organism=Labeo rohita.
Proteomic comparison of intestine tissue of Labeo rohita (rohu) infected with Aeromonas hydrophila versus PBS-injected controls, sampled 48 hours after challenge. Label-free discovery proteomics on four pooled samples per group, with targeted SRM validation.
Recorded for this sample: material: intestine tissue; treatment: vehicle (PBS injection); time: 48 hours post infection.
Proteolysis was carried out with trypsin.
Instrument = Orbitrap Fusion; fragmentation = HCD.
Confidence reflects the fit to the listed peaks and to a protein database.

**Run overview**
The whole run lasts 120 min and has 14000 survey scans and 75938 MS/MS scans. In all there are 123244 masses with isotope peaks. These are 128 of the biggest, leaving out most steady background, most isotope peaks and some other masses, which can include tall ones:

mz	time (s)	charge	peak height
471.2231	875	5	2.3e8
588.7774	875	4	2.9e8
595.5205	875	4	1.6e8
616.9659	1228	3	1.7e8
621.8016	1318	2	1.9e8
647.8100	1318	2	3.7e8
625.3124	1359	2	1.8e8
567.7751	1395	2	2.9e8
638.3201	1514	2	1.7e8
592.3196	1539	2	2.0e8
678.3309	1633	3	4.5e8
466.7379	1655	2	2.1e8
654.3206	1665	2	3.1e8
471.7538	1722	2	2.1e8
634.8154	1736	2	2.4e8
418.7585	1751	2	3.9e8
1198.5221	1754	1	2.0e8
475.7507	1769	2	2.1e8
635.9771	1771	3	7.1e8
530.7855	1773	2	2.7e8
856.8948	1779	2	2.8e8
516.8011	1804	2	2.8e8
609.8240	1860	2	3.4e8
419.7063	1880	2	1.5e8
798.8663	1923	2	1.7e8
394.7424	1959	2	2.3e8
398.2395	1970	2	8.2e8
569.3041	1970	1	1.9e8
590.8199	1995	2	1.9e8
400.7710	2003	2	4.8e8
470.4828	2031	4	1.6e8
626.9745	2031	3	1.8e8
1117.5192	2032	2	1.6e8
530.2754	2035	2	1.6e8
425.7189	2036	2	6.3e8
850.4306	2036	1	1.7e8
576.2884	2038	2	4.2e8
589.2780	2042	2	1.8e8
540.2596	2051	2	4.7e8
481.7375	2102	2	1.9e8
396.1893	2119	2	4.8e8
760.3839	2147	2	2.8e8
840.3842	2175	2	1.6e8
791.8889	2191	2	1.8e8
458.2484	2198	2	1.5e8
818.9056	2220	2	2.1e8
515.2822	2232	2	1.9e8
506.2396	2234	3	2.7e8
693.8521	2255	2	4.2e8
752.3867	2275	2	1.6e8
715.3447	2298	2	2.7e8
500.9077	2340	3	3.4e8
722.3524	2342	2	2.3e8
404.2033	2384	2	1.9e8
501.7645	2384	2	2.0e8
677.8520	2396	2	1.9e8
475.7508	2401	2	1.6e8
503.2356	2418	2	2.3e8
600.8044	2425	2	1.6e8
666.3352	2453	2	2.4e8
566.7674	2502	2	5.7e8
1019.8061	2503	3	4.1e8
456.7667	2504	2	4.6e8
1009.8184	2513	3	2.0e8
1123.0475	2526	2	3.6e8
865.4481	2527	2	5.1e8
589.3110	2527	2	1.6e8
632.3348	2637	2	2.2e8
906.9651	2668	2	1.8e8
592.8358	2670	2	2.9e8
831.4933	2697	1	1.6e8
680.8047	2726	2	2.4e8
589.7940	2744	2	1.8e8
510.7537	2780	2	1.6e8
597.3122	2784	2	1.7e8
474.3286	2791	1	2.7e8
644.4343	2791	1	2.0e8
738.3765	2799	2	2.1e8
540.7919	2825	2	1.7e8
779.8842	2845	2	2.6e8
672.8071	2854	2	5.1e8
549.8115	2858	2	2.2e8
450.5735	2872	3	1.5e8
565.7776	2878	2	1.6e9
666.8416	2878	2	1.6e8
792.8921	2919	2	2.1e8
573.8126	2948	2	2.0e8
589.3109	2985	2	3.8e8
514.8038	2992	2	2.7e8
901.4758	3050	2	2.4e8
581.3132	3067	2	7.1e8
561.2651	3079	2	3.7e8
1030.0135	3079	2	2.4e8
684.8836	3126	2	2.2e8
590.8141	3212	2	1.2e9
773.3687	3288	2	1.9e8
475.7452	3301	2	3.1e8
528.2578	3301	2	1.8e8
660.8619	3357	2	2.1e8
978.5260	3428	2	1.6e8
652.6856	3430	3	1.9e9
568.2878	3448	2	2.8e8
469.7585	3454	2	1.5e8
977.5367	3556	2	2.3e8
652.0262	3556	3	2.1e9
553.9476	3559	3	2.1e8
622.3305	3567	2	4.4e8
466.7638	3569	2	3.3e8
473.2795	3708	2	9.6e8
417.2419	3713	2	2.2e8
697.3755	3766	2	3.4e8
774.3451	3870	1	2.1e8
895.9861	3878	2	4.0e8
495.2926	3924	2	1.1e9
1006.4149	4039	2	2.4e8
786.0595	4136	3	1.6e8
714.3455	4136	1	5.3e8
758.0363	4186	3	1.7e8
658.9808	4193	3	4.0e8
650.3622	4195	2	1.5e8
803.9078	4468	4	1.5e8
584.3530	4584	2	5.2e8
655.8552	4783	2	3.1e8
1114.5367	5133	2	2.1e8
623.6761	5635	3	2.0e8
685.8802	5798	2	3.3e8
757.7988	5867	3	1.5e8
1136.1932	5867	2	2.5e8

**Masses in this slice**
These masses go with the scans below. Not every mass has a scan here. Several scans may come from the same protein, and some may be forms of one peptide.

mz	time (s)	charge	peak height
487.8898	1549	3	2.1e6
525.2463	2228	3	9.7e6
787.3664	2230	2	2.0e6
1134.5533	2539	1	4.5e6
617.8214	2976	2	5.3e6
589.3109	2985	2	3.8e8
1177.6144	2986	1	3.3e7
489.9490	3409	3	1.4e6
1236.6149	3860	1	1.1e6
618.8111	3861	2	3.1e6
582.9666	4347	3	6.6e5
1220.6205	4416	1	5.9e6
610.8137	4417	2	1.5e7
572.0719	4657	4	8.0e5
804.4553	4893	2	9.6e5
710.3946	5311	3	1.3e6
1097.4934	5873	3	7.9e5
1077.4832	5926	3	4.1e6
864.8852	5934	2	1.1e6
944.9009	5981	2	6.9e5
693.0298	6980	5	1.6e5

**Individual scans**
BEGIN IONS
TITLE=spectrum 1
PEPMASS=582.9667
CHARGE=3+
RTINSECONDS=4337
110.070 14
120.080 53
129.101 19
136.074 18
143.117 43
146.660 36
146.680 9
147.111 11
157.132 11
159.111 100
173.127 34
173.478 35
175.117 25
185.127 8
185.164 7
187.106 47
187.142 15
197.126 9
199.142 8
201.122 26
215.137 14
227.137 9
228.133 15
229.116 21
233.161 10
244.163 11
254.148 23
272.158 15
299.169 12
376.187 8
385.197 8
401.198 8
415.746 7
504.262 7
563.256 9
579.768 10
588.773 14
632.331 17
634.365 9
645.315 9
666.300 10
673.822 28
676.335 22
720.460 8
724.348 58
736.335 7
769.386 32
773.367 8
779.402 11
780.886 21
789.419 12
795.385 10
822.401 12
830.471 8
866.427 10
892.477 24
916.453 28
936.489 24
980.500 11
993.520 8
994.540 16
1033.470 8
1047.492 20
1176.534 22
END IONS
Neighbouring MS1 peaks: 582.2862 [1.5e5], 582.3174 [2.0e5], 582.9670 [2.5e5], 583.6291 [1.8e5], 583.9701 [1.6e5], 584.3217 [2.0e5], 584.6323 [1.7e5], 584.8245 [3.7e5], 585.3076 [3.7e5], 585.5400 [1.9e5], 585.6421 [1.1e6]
Interpreted peaks: 110.070: H immonium; 120.080: F immonium; 159.111: a2; 173.127: internal SL-28; 175.117: y1; 187.106: b2; 187.142: internal IT-28; 197.126: internal IT-18; 201.122: internal SL; 215.137: internal IT; 254.148: internal ITG-18; 272.158: internal ITG; 376.187: y6-18^2+; 385.197: y6^2+; 401.198: internal TGIE; 579.768: y9-18^2+; 588.773: y9^2+; 632.331: y5; 645.315: y10^2+; 673.822: y11^2+; 724.348: y12^2+; 769.386: y6; 780.886: y13^2+; 916.453: y7; 1047.492: y8; 1176.534: y9
ID: SVITGIEMFHQSLER (confidence 0.99)
Protein: Elongation factor Tu (ROHU_003787, A0A498NTL2)

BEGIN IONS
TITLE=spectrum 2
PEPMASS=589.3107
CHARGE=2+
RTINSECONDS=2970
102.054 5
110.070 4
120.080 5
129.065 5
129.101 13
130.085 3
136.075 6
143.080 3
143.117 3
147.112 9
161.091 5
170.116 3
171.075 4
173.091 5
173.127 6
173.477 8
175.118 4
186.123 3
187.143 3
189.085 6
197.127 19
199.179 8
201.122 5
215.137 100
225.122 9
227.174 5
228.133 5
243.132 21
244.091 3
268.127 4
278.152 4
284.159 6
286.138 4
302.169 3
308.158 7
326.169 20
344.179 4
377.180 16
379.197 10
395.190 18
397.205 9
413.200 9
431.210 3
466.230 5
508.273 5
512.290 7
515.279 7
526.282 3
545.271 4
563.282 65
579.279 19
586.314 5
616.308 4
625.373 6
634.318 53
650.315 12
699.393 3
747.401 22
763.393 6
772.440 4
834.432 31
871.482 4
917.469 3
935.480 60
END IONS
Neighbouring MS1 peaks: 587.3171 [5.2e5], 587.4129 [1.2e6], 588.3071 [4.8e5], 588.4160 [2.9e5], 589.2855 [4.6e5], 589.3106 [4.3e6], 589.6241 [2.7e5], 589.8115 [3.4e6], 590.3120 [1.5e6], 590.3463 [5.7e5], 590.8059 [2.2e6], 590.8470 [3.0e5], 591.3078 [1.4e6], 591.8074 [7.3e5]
Interpreted peaks: 102.054: a1; 129.101: y1-18; 130.085: y1-17; 147.112: y1; 161.091: internal TS-28; 171.075: internal TS-18; 173.127: internal SL-28; 189.085: internal TS; 201.122: internal SL; 215.137: a2; 225.122: b2-18; 243.132: b2; 268.127: internal PST-18; 278.152: y2; 284.159: internal ITS-18; 286.138: internal PST; 302.169: internal ITS; 326.169: b3-18; 344.179: b3; 379.197: y3; 413.200: b4-18; 431.210: b4; 466.230: y4; 526.282: b5-18; 545.271: y5-18; 563.282: y5; 616.308: y6-18; 634.318: y6; 747.401: y7; 834.432: y8; 917.469: y9-18; 935.480: y9
ID: EITSLAPSTMK (confidence 0.99)
Protein: Actin, cytoplasmic 1 (H4Q32_009896, A0ABQ8MTE9)

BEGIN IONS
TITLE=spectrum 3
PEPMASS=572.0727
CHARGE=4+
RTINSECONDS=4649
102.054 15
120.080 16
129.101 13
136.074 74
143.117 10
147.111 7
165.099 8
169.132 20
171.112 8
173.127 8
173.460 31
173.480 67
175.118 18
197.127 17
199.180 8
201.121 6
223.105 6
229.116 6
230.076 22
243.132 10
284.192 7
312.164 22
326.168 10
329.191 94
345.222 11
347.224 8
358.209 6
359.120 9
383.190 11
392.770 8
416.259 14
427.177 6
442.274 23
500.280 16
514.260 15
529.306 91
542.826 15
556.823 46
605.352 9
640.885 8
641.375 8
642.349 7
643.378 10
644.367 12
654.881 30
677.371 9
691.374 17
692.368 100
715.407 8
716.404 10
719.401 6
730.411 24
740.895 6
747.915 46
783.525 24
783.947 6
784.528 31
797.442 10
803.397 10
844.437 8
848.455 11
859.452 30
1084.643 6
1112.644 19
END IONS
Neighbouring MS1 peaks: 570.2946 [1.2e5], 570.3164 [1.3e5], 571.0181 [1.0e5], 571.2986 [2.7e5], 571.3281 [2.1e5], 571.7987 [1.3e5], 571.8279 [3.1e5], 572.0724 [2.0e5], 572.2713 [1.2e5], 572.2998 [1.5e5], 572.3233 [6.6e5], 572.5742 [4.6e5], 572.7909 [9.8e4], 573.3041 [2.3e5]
Interpreted peaks: 102.054: E immonium; 120.080: F immonium; 136.074: Y immonium; 165.099: y3^2+; 169.132: internal PV-28; 173.127: internal SI-28; 175.118: y1; 197.127: internal PV; 201.121: internal SI; 229.116: internal LD; 243.132: internal EL; 312.164: y3-17; 326.168: internal PVE; 329.191: y3; 358.209: internal PFL; 383.190: internal PVEG; 442.274: y4; 500.280: b8^2+; 514.260: b4; 529.306: y5; 556.823: b9^2+; 605.352: b10^2+; 642.349: b5; 654.881: b11^2+; 692.368: y6; 719.401: b12^2+; 747.915: b13^2+; 797.442: b14^2+; 848.455: y8; 1084.643: a9; 1112.644: b9
ID: RELDKPFLLPVEGVYSIPGR (confidence 0.99)
Protein: Elongation factor Tu (ROHU_003787, A0A498NTL2)

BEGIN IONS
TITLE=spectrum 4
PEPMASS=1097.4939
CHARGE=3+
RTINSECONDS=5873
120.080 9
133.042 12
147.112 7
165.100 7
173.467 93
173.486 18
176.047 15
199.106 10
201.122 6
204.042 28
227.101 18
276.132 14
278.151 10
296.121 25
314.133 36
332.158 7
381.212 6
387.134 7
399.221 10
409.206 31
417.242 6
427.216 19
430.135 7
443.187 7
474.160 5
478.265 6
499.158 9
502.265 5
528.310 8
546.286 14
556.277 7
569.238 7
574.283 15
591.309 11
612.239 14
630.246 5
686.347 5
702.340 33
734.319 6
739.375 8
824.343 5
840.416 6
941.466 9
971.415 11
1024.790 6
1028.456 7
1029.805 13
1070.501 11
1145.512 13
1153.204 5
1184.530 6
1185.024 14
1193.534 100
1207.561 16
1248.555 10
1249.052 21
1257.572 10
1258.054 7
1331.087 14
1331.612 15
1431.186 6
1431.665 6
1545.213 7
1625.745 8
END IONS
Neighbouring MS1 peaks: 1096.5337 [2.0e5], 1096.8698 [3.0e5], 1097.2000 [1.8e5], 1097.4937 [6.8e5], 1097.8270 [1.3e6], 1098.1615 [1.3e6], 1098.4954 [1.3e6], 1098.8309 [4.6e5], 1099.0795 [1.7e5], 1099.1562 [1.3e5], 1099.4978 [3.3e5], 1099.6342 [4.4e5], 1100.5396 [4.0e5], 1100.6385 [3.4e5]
Interpreted peaks: 120.080: F immonium; 133.042: C(cam) immonium; 147.112: y1; 176.047: a1; 199.106: internal PE-28; 201.122: internal SL; 204.042: b1; 227.101: internal PE; 276.132: internal FQ; 278.151: y2; 296.121: internal PES-18; 314.133: internal PES; 332.158: internal PSF; 427.216: internal PESL; 430.135: b3; 478.265: y4; 499.158: b4-18; 574.283: internal PESLF; 612.239: b5-18; 630.246: b5; 702.340: internal PESLFQ; 739.375: y6; 840.416: y7; 941.466: y8; 971.415: y17^2+; 1029.805: y27^3+; 1070.501: y9; 1184.530: y21-18^2+; 1185.024: y21-17^2+; 1193.534: y21^2+; 1207.561: y10; 1248.555: y22-18^2+; 1249.052: y22-17^2+; 1257.572: y22^2+; 1331.087: y23^2+; 1331.612: b11-18; 1431.186: y25^2+
ID: [Carbamyl]-C[Carbamidomethyl]PESLFQPSFLGMESC[Carbamidomethyl]GIHETTFNSIMK (confidence 0.85)
Protein: Actin, cytoplasmic 1 (H4Q32_009896, A0ABQ8MTE9)

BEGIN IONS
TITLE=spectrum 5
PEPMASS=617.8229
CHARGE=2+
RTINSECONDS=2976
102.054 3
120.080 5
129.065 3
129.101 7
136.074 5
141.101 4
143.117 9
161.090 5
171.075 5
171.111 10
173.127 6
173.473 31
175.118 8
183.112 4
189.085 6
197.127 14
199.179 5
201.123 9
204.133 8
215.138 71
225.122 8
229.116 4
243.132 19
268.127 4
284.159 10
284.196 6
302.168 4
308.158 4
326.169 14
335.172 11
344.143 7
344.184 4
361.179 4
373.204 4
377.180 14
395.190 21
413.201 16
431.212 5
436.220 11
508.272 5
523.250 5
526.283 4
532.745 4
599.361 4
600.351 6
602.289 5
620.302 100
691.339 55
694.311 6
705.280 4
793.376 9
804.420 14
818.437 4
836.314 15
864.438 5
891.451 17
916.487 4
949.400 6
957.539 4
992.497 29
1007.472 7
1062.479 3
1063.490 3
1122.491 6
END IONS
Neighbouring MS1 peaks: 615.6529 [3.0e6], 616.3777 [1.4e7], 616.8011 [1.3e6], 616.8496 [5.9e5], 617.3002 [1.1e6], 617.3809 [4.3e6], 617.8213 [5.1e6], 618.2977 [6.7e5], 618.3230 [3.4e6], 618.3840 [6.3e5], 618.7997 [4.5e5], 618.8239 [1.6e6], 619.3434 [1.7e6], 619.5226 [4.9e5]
Against scan 2, the neutral mass is about 57.02 Da heavier. The peaks in common include scan 2's b2, b3 and b4. Moved by the same mass: scan 2's y2 to 335.172, y3 to 436.220, y4 to 523.250, y5 to 620.302, y6 to 691.339.
Interpreted peaks: 102.054: a1; 129.101: y1-18; 161.090: internal TS-28; 171.075: internal TS-18; 173.127: internal SL-28; 183.112: internal SL-18; 189.085: internal TS; 201.123: internal SL; 215.138: a2; 225.122: b2-18; 243.132: b2; 284.159: internal ITS-18; 302.168: internal ITS; 326.169: b3-18; 335.172: y2; 344.184: b3; 373.204: internal TSLA; 413.201: b4-18; 431.212: b4; 436.220: y3; 523.250: y4; 526.283: b5-18; 602.289: y5-18; 620.302: y5; 691.339: y6; 804.420: y7; 891.451: y8; 992.497: y9
ID: EITSLAPSTM[Carbamidomethyl]K (confidence 0.70); EITSLAPSTMK[Carbamidomethyl] (confidence 0.05)
The fragments leave the site open.
Protein: Actin, cytoplasmic 1 (H4Q32_009896, A0ABQ8MTE9), if the peptide is right

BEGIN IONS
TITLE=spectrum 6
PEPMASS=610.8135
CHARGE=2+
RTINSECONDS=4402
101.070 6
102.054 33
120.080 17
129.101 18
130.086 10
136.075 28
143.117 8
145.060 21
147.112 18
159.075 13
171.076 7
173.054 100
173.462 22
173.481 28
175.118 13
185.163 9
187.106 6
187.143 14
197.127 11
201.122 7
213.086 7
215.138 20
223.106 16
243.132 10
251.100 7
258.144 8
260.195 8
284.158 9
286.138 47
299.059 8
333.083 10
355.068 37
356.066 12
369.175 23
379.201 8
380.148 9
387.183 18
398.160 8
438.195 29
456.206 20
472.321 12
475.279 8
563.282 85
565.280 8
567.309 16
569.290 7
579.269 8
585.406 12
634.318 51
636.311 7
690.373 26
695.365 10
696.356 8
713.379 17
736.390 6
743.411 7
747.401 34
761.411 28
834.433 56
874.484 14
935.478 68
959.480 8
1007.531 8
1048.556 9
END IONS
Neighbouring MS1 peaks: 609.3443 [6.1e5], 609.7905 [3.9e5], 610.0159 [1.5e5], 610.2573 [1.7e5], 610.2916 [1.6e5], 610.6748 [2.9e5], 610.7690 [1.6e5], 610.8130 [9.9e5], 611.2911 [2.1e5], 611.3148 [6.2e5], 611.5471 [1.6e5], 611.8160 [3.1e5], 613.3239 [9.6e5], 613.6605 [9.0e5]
Relative to scan 2, this peptide measures about 43.01 Da heavier. Shared peaks include scan 2's y1, y3, y5, y6, y7, y8 and y9. Moved by the same mass: that scan's b2 to 286.138, b3 to 387.183.
Interpreted peaks: 102.054: E immonium; 129.101: y1-18; 130.086: y1-17; 145.060: a1; 147.112: y1; 173.054: b1; 187.143: internal IT-28; 197.127: internal IT-18; 201.122: internal SL; 215.138: internal IT; 258.144: a2; 286.138: b2; 369.175: b3-18; 379.201: y3; 387.183: b3; 456.206: b4-18; 563.282: y5; 569.290: b5-18; 634.318: y6; 747.401: y7; 834.433: y8; 935.478: y9; 1048.556: y10
ID: [Carbamyl]-EITSLAPSTMK (confidence 0.90)
Protein: Actin, cytoplasmic 1 (H4Q32_009896, A0ABQ8MTE9)

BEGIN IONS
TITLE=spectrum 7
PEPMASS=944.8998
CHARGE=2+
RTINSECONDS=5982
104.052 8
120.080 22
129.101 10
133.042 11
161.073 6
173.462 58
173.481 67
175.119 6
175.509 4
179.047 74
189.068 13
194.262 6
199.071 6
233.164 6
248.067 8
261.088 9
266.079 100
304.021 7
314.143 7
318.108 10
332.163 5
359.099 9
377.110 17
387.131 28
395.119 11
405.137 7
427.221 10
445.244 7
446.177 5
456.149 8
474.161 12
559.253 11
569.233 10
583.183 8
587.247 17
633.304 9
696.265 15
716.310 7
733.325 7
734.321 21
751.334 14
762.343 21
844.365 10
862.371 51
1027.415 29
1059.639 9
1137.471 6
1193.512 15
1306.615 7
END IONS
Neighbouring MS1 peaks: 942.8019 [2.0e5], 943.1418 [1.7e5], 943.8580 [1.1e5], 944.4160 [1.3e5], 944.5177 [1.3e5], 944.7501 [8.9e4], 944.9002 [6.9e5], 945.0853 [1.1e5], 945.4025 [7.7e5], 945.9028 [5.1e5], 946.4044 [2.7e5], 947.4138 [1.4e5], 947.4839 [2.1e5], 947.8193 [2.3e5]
Interpreted peaks: 104.052: M immonium; 120.080: F immonium; 133.042: a1; 161.073: internal GM-28; 179.047: y1; 189.068: internal GM; 248.067: y2-18; 261.088: internal ME; 266.079: y2; 318.108: internal GME; 377.110: y3-18; 387.131: b3; 395.119: y3; 445.244: internal PSFL; 456.149: b4-18; 474.161: b4; 559.253: a5; 569.233: b5-18; 583.183: y5; 587.247: b5; 633.304: internal PSFLGM; 696.265: y6; 716.310: b6-18; 734.321: b6; 844.365: b7-18; 862.371: b7; 1027.415: y9; 1137.471: y10-18; 1193.512: b10; 1306.615: b11
ID: C[Carbamidomethyl]PESLFQPSFLGMESC[Carbamidomethyl] (confidence 0.99)
Protein: Actin, cytoplasmic 1 (H4Q32_009896, A0ABQ8MTE9)

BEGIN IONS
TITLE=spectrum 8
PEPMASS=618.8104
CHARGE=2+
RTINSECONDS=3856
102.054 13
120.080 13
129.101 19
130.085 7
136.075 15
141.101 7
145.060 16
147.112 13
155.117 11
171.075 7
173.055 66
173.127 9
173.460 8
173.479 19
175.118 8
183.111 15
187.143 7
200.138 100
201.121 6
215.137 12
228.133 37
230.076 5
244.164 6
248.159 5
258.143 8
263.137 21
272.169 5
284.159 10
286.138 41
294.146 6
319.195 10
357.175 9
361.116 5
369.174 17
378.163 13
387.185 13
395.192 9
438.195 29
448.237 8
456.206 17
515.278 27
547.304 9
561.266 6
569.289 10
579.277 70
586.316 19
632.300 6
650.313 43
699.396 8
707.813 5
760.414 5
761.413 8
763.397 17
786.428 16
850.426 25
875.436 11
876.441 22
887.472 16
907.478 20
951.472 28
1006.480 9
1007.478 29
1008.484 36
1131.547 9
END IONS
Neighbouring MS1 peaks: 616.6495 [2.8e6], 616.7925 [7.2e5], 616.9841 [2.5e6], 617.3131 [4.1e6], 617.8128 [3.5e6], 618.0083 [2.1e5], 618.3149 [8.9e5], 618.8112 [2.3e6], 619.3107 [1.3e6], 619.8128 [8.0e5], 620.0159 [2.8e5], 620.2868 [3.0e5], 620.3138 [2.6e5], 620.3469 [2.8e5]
Compared with scan 6, this peptide measures about 15.99 Da heavier. The peaks in common include scan 6's b1, b2, b3 and y1. Shifted by that mass: that scan's y3 to 395.192, y5 to 579.277, y6 to 650.313, y7 to 763.397, y8 to 850.426.
Interpreted peaks: 102.054: E immonium; 129.101: y1-18; 130.085: y1-17; 145.060: a1; 147.112: y1; 173.055: b1; 258.143: a2; 286.138: b2; 294.146: y2; 357.175: internal APST; 369.174: b3-18; 378.163: y3-17; 387.185: b3; 395.192: y3; 456.206: b4-18; 515.278: y5-64; 561.266: y5-18; 569.289: b5-18; 579.277: y5; 586.316: y6-64; 632.300: y6-18; 650.313: y6; 699.396: y7-64; 763.397: y7; 786.428: y8-64; 850.426: y8; 887.472: y9-64; 951.472: y9
ID: [Carbamyl]-EITSLAPSTM[Oxidation]K (confidence 0.90)
Protein: Actin, cytoplasmic 1 (H4Q32_009896, A0ABQ8MTE9)

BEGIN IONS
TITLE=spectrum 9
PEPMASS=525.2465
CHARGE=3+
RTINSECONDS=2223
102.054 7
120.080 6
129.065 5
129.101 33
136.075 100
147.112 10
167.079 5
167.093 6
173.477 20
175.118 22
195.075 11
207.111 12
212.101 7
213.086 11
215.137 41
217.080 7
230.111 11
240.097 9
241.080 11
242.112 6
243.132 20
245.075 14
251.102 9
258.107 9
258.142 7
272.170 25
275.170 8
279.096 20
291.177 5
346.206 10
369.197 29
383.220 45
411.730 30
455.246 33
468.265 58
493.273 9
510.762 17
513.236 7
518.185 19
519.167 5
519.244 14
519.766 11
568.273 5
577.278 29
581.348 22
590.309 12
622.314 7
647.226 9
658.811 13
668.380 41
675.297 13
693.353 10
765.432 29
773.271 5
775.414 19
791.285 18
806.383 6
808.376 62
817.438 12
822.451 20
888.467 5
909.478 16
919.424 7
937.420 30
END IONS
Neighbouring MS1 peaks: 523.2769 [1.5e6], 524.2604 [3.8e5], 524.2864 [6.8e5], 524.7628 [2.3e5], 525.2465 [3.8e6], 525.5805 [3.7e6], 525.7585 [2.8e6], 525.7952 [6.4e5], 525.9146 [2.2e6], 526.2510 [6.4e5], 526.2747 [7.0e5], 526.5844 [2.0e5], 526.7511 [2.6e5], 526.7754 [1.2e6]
Interpreted peaks: 102.054: E immonium; 136.075: Y immonium; 175.118: y1; 217.080: internal ES; 230.111: a2; 240.097: b2-18; 241.080: b2-17; 242.112: internal SGP; 245.075: internal DE; 251.102: internal YD-28; 258.107: b2; 279.096: internal YD; 291.177: y4^2+; 369.197: y2; 383.220: y6^2+; 411.730: y7^2+; 455.246: y8^2+; 468.265: y3; 510.762: y9-18^2+; 518.185: b4-18; 519.167: b4-17; 519.244: precursor-18^3+; 519.766: y9^2+; 568.273: y10-18^2+; 577.278: y10^2+; 581.348: y4; 647.226: b5-18; 658.811: y11^2+; 668.380: y5; 765.432: y6; 791.285: b7-18; 822.451: y7; 909.478: y8
ID: QEYDESGPSIVH[Carbamidomethyl]R (confidence 0.90)
Protein: Actin, cytoplasmic 1 (H4Q32_009896, A0ABQ8MTE9)

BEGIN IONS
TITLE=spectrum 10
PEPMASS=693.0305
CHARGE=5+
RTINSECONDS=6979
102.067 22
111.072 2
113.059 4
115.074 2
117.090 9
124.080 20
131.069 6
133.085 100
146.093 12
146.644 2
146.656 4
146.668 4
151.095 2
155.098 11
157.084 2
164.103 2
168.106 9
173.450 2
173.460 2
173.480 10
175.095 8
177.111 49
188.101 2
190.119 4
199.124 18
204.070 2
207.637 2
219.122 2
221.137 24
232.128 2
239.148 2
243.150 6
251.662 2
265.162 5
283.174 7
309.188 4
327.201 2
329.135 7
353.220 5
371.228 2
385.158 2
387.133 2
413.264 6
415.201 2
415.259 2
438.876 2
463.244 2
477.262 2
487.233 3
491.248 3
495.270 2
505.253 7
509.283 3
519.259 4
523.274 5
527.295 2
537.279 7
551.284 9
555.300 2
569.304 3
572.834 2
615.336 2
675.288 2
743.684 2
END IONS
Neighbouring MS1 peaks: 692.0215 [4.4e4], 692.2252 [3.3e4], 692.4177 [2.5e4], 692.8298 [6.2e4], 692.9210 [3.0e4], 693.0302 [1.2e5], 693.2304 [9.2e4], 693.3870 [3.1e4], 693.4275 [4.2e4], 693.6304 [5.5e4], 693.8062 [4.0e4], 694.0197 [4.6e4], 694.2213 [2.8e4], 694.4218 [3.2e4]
Interpreted peaks: none made
ID: no peptide assigned

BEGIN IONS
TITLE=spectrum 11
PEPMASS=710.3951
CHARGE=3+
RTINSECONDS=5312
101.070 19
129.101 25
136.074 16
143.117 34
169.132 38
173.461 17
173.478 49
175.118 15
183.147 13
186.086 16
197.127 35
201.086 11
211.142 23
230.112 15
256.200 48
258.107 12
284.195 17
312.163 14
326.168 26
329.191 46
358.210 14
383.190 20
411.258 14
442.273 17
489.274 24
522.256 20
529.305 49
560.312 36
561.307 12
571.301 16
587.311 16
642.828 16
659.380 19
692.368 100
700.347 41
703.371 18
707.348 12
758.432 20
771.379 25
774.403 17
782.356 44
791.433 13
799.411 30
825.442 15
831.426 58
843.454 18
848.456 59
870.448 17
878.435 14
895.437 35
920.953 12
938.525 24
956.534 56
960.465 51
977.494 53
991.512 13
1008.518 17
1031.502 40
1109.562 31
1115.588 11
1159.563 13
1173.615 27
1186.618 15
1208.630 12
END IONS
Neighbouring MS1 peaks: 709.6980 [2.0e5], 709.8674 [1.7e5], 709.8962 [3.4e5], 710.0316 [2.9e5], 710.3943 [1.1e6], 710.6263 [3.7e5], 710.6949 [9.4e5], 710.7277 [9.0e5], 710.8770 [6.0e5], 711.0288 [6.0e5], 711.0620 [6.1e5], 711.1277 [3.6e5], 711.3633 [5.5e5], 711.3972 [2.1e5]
Compared with scan 3, the neutral mass is about 156.10 Da lighter. Shared peaks include scan 3's y1, y3, y4, y5, y6 and y8. Shifted by that mass: scan 3's b9 to 956.534 (b8 here).
Interpreted peaks: 136.074: Y immonium; 175.118: y1; 312.163: y3-17; 326.168: internal PVE; 329.191: y3; 358.210: internal PFL; 383.190: internal PVEG; 442.273: y4; 529.305: y5; 587.311: y11^2+; 692.368: y6; 774.403: y7-17; 791.433: y7; 825.442: b7-18; 831.426: y8-17; 843.454: b7; 848.456: y8; 938.525: b8-18; 956.534: b8; 960.465: y9-17; 977.494: y9; 1173.615: y11
ID: ELDKPFLLPVEGVYSIPGR (confidence 0.99)
Protein: Elongation factor Tu (ROHU_003787, A0A498NTL2)

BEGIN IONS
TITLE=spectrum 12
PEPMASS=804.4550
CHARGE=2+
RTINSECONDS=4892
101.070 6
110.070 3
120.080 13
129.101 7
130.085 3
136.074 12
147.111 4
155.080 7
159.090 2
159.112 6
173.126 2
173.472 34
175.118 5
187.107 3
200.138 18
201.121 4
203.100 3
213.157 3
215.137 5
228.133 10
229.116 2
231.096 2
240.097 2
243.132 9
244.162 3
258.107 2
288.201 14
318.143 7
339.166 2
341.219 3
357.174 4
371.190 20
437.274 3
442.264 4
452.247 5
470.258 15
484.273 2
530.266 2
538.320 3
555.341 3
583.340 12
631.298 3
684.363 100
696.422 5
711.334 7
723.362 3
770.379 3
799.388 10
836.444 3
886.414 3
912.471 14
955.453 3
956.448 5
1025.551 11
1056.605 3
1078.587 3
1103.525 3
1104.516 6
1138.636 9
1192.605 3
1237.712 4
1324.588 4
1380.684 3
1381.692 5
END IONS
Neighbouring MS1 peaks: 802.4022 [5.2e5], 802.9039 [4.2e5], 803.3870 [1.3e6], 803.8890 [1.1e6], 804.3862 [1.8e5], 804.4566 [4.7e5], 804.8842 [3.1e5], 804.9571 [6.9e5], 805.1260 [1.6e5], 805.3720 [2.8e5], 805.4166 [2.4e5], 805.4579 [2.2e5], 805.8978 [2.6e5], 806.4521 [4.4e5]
Interpreted peaks: 101.070: Q immonium; 175.118: y1; 200.138: internal QV-28; 201.121: internal LD-28; 213.157: internal VL; 215.137: a2; 228.133: internal QV; 229.116: internal LD; 240.097: internal EQ-18; 243.132: b2; 258.107: internal EQ; 288.201: y2; 339.166: internal EQV-18; 357.174: internal EQV; 371.190: b3; 442.264: a4; 452.247: b4-18; 470.258: b4; 583.340: b5; 684.363: y6; 696.422: b6; 799.388: y7; 912.471: y8; 1025.551: y9; 1138.636: y10; 1237.712: y11
ID: LEQVLILDPPSDLR (confidence 0.99)
Protein: Vesicle-associated membrane protein-associated protein A (ROHU_028512, A0A498MCT5)

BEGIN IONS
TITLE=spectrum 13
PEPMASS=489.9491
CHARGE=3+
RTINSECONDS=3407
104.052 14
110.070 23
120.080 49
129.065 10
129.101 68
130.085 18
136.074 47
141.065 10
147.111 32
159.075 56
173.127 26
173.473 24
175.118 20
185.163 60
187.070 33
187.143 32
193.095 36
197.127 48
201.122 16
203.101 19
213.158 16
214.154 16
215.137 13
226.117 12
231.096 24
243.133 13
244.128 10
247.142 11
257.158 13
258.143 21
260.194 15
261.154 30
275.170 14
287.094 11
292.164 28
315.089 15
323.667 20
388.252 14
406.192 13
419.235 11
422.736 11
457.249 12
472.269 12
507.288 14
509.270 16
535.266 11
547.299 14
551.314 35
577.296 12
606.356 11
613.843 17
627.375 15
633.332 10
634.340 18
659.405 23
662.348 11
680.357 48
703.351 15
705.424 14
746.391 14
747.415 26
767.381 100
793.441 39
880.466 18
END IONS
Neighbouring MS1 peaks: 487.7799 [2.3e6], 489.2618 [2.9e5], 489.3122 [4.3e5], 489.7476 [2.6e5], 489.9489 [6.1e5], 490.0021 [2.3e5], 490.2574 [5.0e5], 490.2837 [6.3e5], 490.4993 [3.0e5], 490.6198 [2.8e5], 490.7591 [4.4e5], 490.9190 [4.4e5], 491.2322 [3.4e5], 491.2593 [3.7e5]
Interpreted peaks: 110.070: H immonium; 120.080: F immonium; 129.101: y1-18; 130.085: y1-17; 147.111: y1; 214.154: a2; 244.128: y2-17; 261.154: y2; 323.667: b6-18^2+; 422.736: b8-18^2+; 472.269: b9-18^2+; 507.288: y4; 509.270: b5-18; 606.356: y5; 613.843: y11^2+; 705.424: y6
ID: QIGVEHVVVFVNK (confidence 0.99)
Protein: Elongation factor Tu (ROHU_003787, A0A498NTL2)

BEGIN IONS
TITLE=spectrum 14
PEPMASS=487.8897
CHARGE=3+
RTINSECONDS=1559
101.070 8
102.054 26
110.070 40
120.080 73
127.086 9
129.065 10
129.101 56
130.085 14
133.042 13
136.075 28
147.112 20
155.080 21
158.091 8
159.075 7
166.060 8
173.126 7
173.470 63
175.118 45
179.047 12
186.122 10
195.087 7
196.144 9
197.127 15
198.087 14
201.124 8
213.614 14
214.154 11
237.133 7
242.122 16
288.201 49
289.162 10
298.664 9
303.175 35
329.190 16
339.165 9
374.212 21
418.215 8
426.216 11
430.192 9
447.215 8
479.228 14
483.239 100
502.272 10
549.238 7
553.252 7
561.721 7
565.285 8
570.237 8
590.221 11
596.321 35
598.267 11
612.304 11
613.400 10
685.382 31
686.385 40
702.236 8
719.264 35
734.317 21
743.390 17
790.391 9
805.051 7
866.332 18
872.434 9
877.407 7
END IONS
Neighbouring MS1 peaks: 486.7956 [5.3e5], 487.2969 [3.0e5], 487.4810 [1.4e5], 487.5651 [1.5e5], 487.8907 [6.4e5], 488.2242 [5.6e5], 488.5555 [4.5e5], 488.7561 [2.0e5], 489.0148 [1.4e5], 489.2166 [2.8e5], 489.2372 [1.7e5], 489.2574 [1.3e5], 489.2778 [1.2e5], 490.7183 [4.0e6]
Interpreted peaks: 102.054: E immonium; 110.070: H immonium; 120.080: F immonium; 133.042: C(cam) immonium; 158.091: y1-17; 175.118: y1; 186.122: b2; 213.614: y3^2+; 242.122: y4^2+; 289.162: y2; 298.664: y5^2+; 426.216: y3; 430.192: b4; 483.239: y4; 590.221: b5; 596.321: y5; 702.236: b6-17; 719.264: b6; 743.390: y6; 866.332: b7; 872.434: y7
ID: KGDEC[Carbamidomethyl]EFLGHNR (confidence 0.99)
Protein: Elongation factor Tu (ROHU_003787, A0A498NTL2)

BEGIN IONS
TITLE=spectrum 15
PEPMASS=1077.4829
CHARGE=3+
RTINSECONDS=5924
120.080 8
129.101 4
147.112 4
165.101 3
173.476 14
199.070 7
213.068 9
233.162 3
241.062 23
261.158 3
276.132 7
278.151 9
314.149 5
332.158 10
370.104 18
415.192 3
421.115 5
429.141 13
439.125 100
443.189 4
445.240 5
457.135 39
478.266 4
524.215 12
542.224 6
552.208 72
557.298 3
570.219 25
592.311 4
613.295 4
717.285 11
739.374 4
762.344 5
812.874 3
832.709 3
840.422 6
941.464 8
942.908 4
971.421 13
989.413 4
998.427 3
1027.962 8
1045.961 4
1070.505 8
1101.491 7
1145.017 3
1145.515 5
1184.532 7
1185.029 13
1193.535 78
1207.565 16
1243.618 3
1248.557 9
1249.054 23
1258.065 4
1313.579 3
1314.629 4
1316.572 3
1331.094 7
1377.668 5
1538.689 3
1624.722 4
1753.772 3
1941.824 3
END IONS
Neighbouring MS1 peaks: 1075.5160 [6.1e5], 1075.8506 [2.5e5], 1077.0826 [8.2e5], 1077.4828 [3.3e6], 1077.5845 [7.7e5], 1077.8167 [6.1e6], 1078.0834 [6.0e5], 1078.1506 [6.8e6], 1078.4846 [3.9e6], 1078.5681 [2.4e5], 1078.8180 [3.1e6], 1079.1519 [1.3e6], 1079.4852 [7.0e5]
Compared with scan 4, this peptide measures about 60.03 Da lighter. The peaks in common include that scan's y6, y7, y8, y9, y10, y17^2+, y21^2+ and y23^2+. Shifted by that mass: that scan's b3 to 370.104, b5 to 570.219.
Interpreted peaks: 120.080: F immonium; 129.101: y1-18; 147.112: y1; 213.068: a2; 233.162: internal LF-28; 241.062: b2; 261.158: internal LF; 276.132: internal FQ; 278.151: y2; 314.149: internal PSF-18; 332.158: internal PSF; 370.104: b3; 429.141: a4; 439.125: b4-18; 445.240: internal PSFL; 457.135: b4; 478.266: y4; 542.224: a5; 552.208: b5-18; 570.219: b5; 592.311: y5; 717.285: b6; 739.374: y6; 812.874: y14^2+; 840.422: y7; 941.464: y8; 942.908: y16^2+; 971.421: y17^2+; 1027.962: y18^2+; 1070.505: y9; 1101.491: y19^2+; 1145.017: y20^2+; 1145.515: y20^2+ 13C; 1184.532: y21-18^2+; 1185.029: y21-17^2+; 1193.535: y21^2+; 1207.565: y10; 1248.557: y22-18^2+; 1249.054: y22-17^2+; 1331.094: y23^2+; 1377.668: y12; 1624.722: y14; 1753.772: y15; 1941.824: y17
ID: C[Pyro-carbamidomethyl]PESLFQPSFLGMESC[Carbamidomethyl]GIHETTFNSIMK (confidence 0.75)
Protein: Actin, cytoplasmic 1 (H4Q32_009896, A0ABQ8MTE9), if the peptide is right

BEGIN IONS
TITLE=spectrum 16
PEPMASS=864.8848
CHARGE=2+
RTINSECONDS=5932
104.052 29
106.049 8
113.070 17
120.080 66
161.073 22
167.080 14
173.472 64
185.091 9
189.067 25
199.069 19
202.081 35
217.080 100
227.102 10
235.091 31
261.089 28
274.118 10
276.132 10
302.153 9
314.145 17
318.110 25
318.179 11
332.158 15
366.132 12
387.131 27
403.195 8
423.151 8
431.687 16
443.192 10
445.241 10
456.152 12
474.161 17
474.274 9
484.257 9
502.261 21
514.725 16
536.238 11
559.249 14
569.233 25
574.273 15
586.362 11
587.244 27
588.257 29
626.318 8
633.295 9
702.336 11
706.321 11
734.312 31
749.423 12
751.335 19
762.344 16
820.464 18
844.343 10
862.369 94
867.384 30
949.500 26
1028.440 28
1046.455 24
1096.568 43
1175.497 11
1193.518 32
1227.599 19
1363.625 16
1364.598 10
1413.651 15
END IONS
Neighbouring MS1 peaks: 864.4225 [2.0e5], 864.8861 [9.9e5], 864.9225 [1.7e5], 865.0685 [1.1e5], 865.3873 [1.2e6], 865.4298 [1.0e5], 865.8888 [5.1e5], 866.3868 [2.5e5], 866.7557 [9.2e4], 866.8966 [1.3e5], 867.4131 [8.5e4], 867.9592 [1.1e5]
Compared with scan 7, the neutral mass is about 160.03 Da lighter. The peaks in common include that scan's b3, b4, b5, b6, b7 and b10. Shifted by that mass: that scan's y2 to 106.049 (y1 here), y3 to 235.091 (y2 here), y5 to 423.151 (y4 here), y6 to 536.238 (y5 here), y9 to 867.384 (y8 here).
Interpreted peaks: 104.052: M immonium; 106.049: y1; 120.080: F immonium; 161.073: internal GM-28; 167.080: internal PS-18; 185.091: internal PS; 189.067: internal GM; 217.080: y2-18; 227.102: internal PE; 235.091: y2; 261.089: internal ME; 276.132: internal FQ; 302.153: internal LGM; 314.145: internal PSF-18; 318.110: internal GME; 318.179: internal FLG; 332.158: internal PSF; 366.132: y3; 387.131: b3; 423.151: y4; 445.241: internal PSFL; 456.152: b4-18; 474.161: b4; 502.261: internal PSFLG; 536.238: y5; 559.249: a5; 569.233: b5-18; 587.244: b5; 702.336: internal PESLFQ; 706.321: a6; 734.312: b6; 862.369: b7; 867.384: y8; 1028.440: b9-18; 1046.455: b9; 1193.518: b10; 1363.625: b12
ID: C[Carbamidomethyl]PESLFQPSFLGMES (confidence 0.99)
Protein: Actin, cytoplasmic 1 (H4Q32_009896, A0ABQ8MTE9)

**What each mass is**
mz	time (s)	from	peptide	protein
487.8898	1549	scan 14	KGDEC[Carbamidomethyl]EFLGHNR	Elongation factor Tu (A0A498NTL2)
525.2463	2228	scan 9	QEYDESGPSIVH[Carbamidomethyl]R	Actin, cytoplasmic 1 (A0ABQ8MTE9)
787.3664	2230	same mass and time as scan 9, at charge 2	QEYDESGPSIVH[Carbamidomethyl]R	Actin, cytoplasmic 1 (A0ABQ8MTE9)
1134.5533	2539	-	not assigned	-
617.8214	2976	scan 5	EITSLAPSTM[Carbamidomethyl]K (uncertain)	Actin, cytoplasmic 1 (A0ABQ8MTE9), if the peptide is right
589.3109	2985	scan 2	EITSLAPSTMK	Actin, cytoplasmic 1 (A0ABQ8MTE9)
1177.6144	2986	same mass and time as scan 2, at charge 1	EITSLAPSTMK	Actin, cytoplasmic 1 (A0ABQ8MTE9)
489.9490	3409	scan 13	QIGVEHVVVFVNK	Elongation factor Tu (A0A498NTL2)
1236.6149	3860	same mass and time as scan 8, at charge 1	[Carbamyl]-EITSLAPSTM[Oxidation]K	Actin, cytoplasmic 1 (A0ABQ8MTE9)
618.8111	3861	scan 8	[Carbamyl]-EITSLAPSTM[Oxidation]K	Actin, cytoplasmic 1 (A0ABQ8MTE9)
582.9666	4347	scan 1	SVITGIEMFHQSLER	Elongation factor Tu (A0A498NTL2)
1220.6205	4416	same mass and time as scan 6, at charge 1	[Carbamyl]-EITSLAPSTMK	Actin, cytoplasmic 1 (A0ABQ8MTE9)
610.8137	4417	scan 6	[Carbamyl]-EITSLAPSTMK	Actin, cytoplasmic 1 (A0ABQ8MTE9)
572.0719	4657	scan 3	RELDKPFLLPVEGVYSIPGR	Elongation factor Tu (A0A498NTL2)
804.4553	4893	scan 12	LEQVLILDPPSDLR	Vesicle-associated membrane protein-associated protein A (A0A498MCT5)
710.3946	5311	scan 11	ELDKPFLLPVEGVYSIPGR	Elongation factor Tu (A0A498NTL2)
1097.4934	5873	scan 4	[Carbamyl]-C[Carbamidomethyl]PESLFQPSFLGMESC[Carbamidomethyl]GIHETTFNSIMK	Actin, cytoplasmic 1 (A0ABQ8MTE9)
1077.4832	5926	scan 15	C[Pyro-carbamidomethyl]PESLFQPSFLGMESC[Carbamidomethyl]GIHETTFNSIMK (uncertain)	Actin, cytoplasmic 1 (A0ABQ8MTE9), if the peptide is right
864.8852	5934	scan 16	C[Carbamidomethyl]PESLFQPSFLGMES	Actin, cytoplasmic 1 (A0ABQ8MTE9)
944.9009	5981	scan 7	C[Carbamidomethyl]PESLFQPSFLGMESC[Carbamidomethyl]	Actin, cytoplasmic 1 (A0ABQ8MTE9)
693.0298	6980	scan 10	not assigned	-

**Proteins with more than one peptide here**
- Scans 1, 3, 11, 13 and 14: 5 peptides of Elongation factor Tu (ROHU_003787, A0A498NTL2). These scans cover residues 165-177, 247-266, 281-292 and 296-310 of its 446 residues.
- Scans 2, 4, 6, 7, 8, 9 and 16: 5 peptides of Actin, cytoplasmic 1 (H4Q32_009896, A0ABQ8MTE9). These scans cover residues 311-338, 370-380 and 414-426 of its 429 residues. Scans 5 and 15 may belong here too.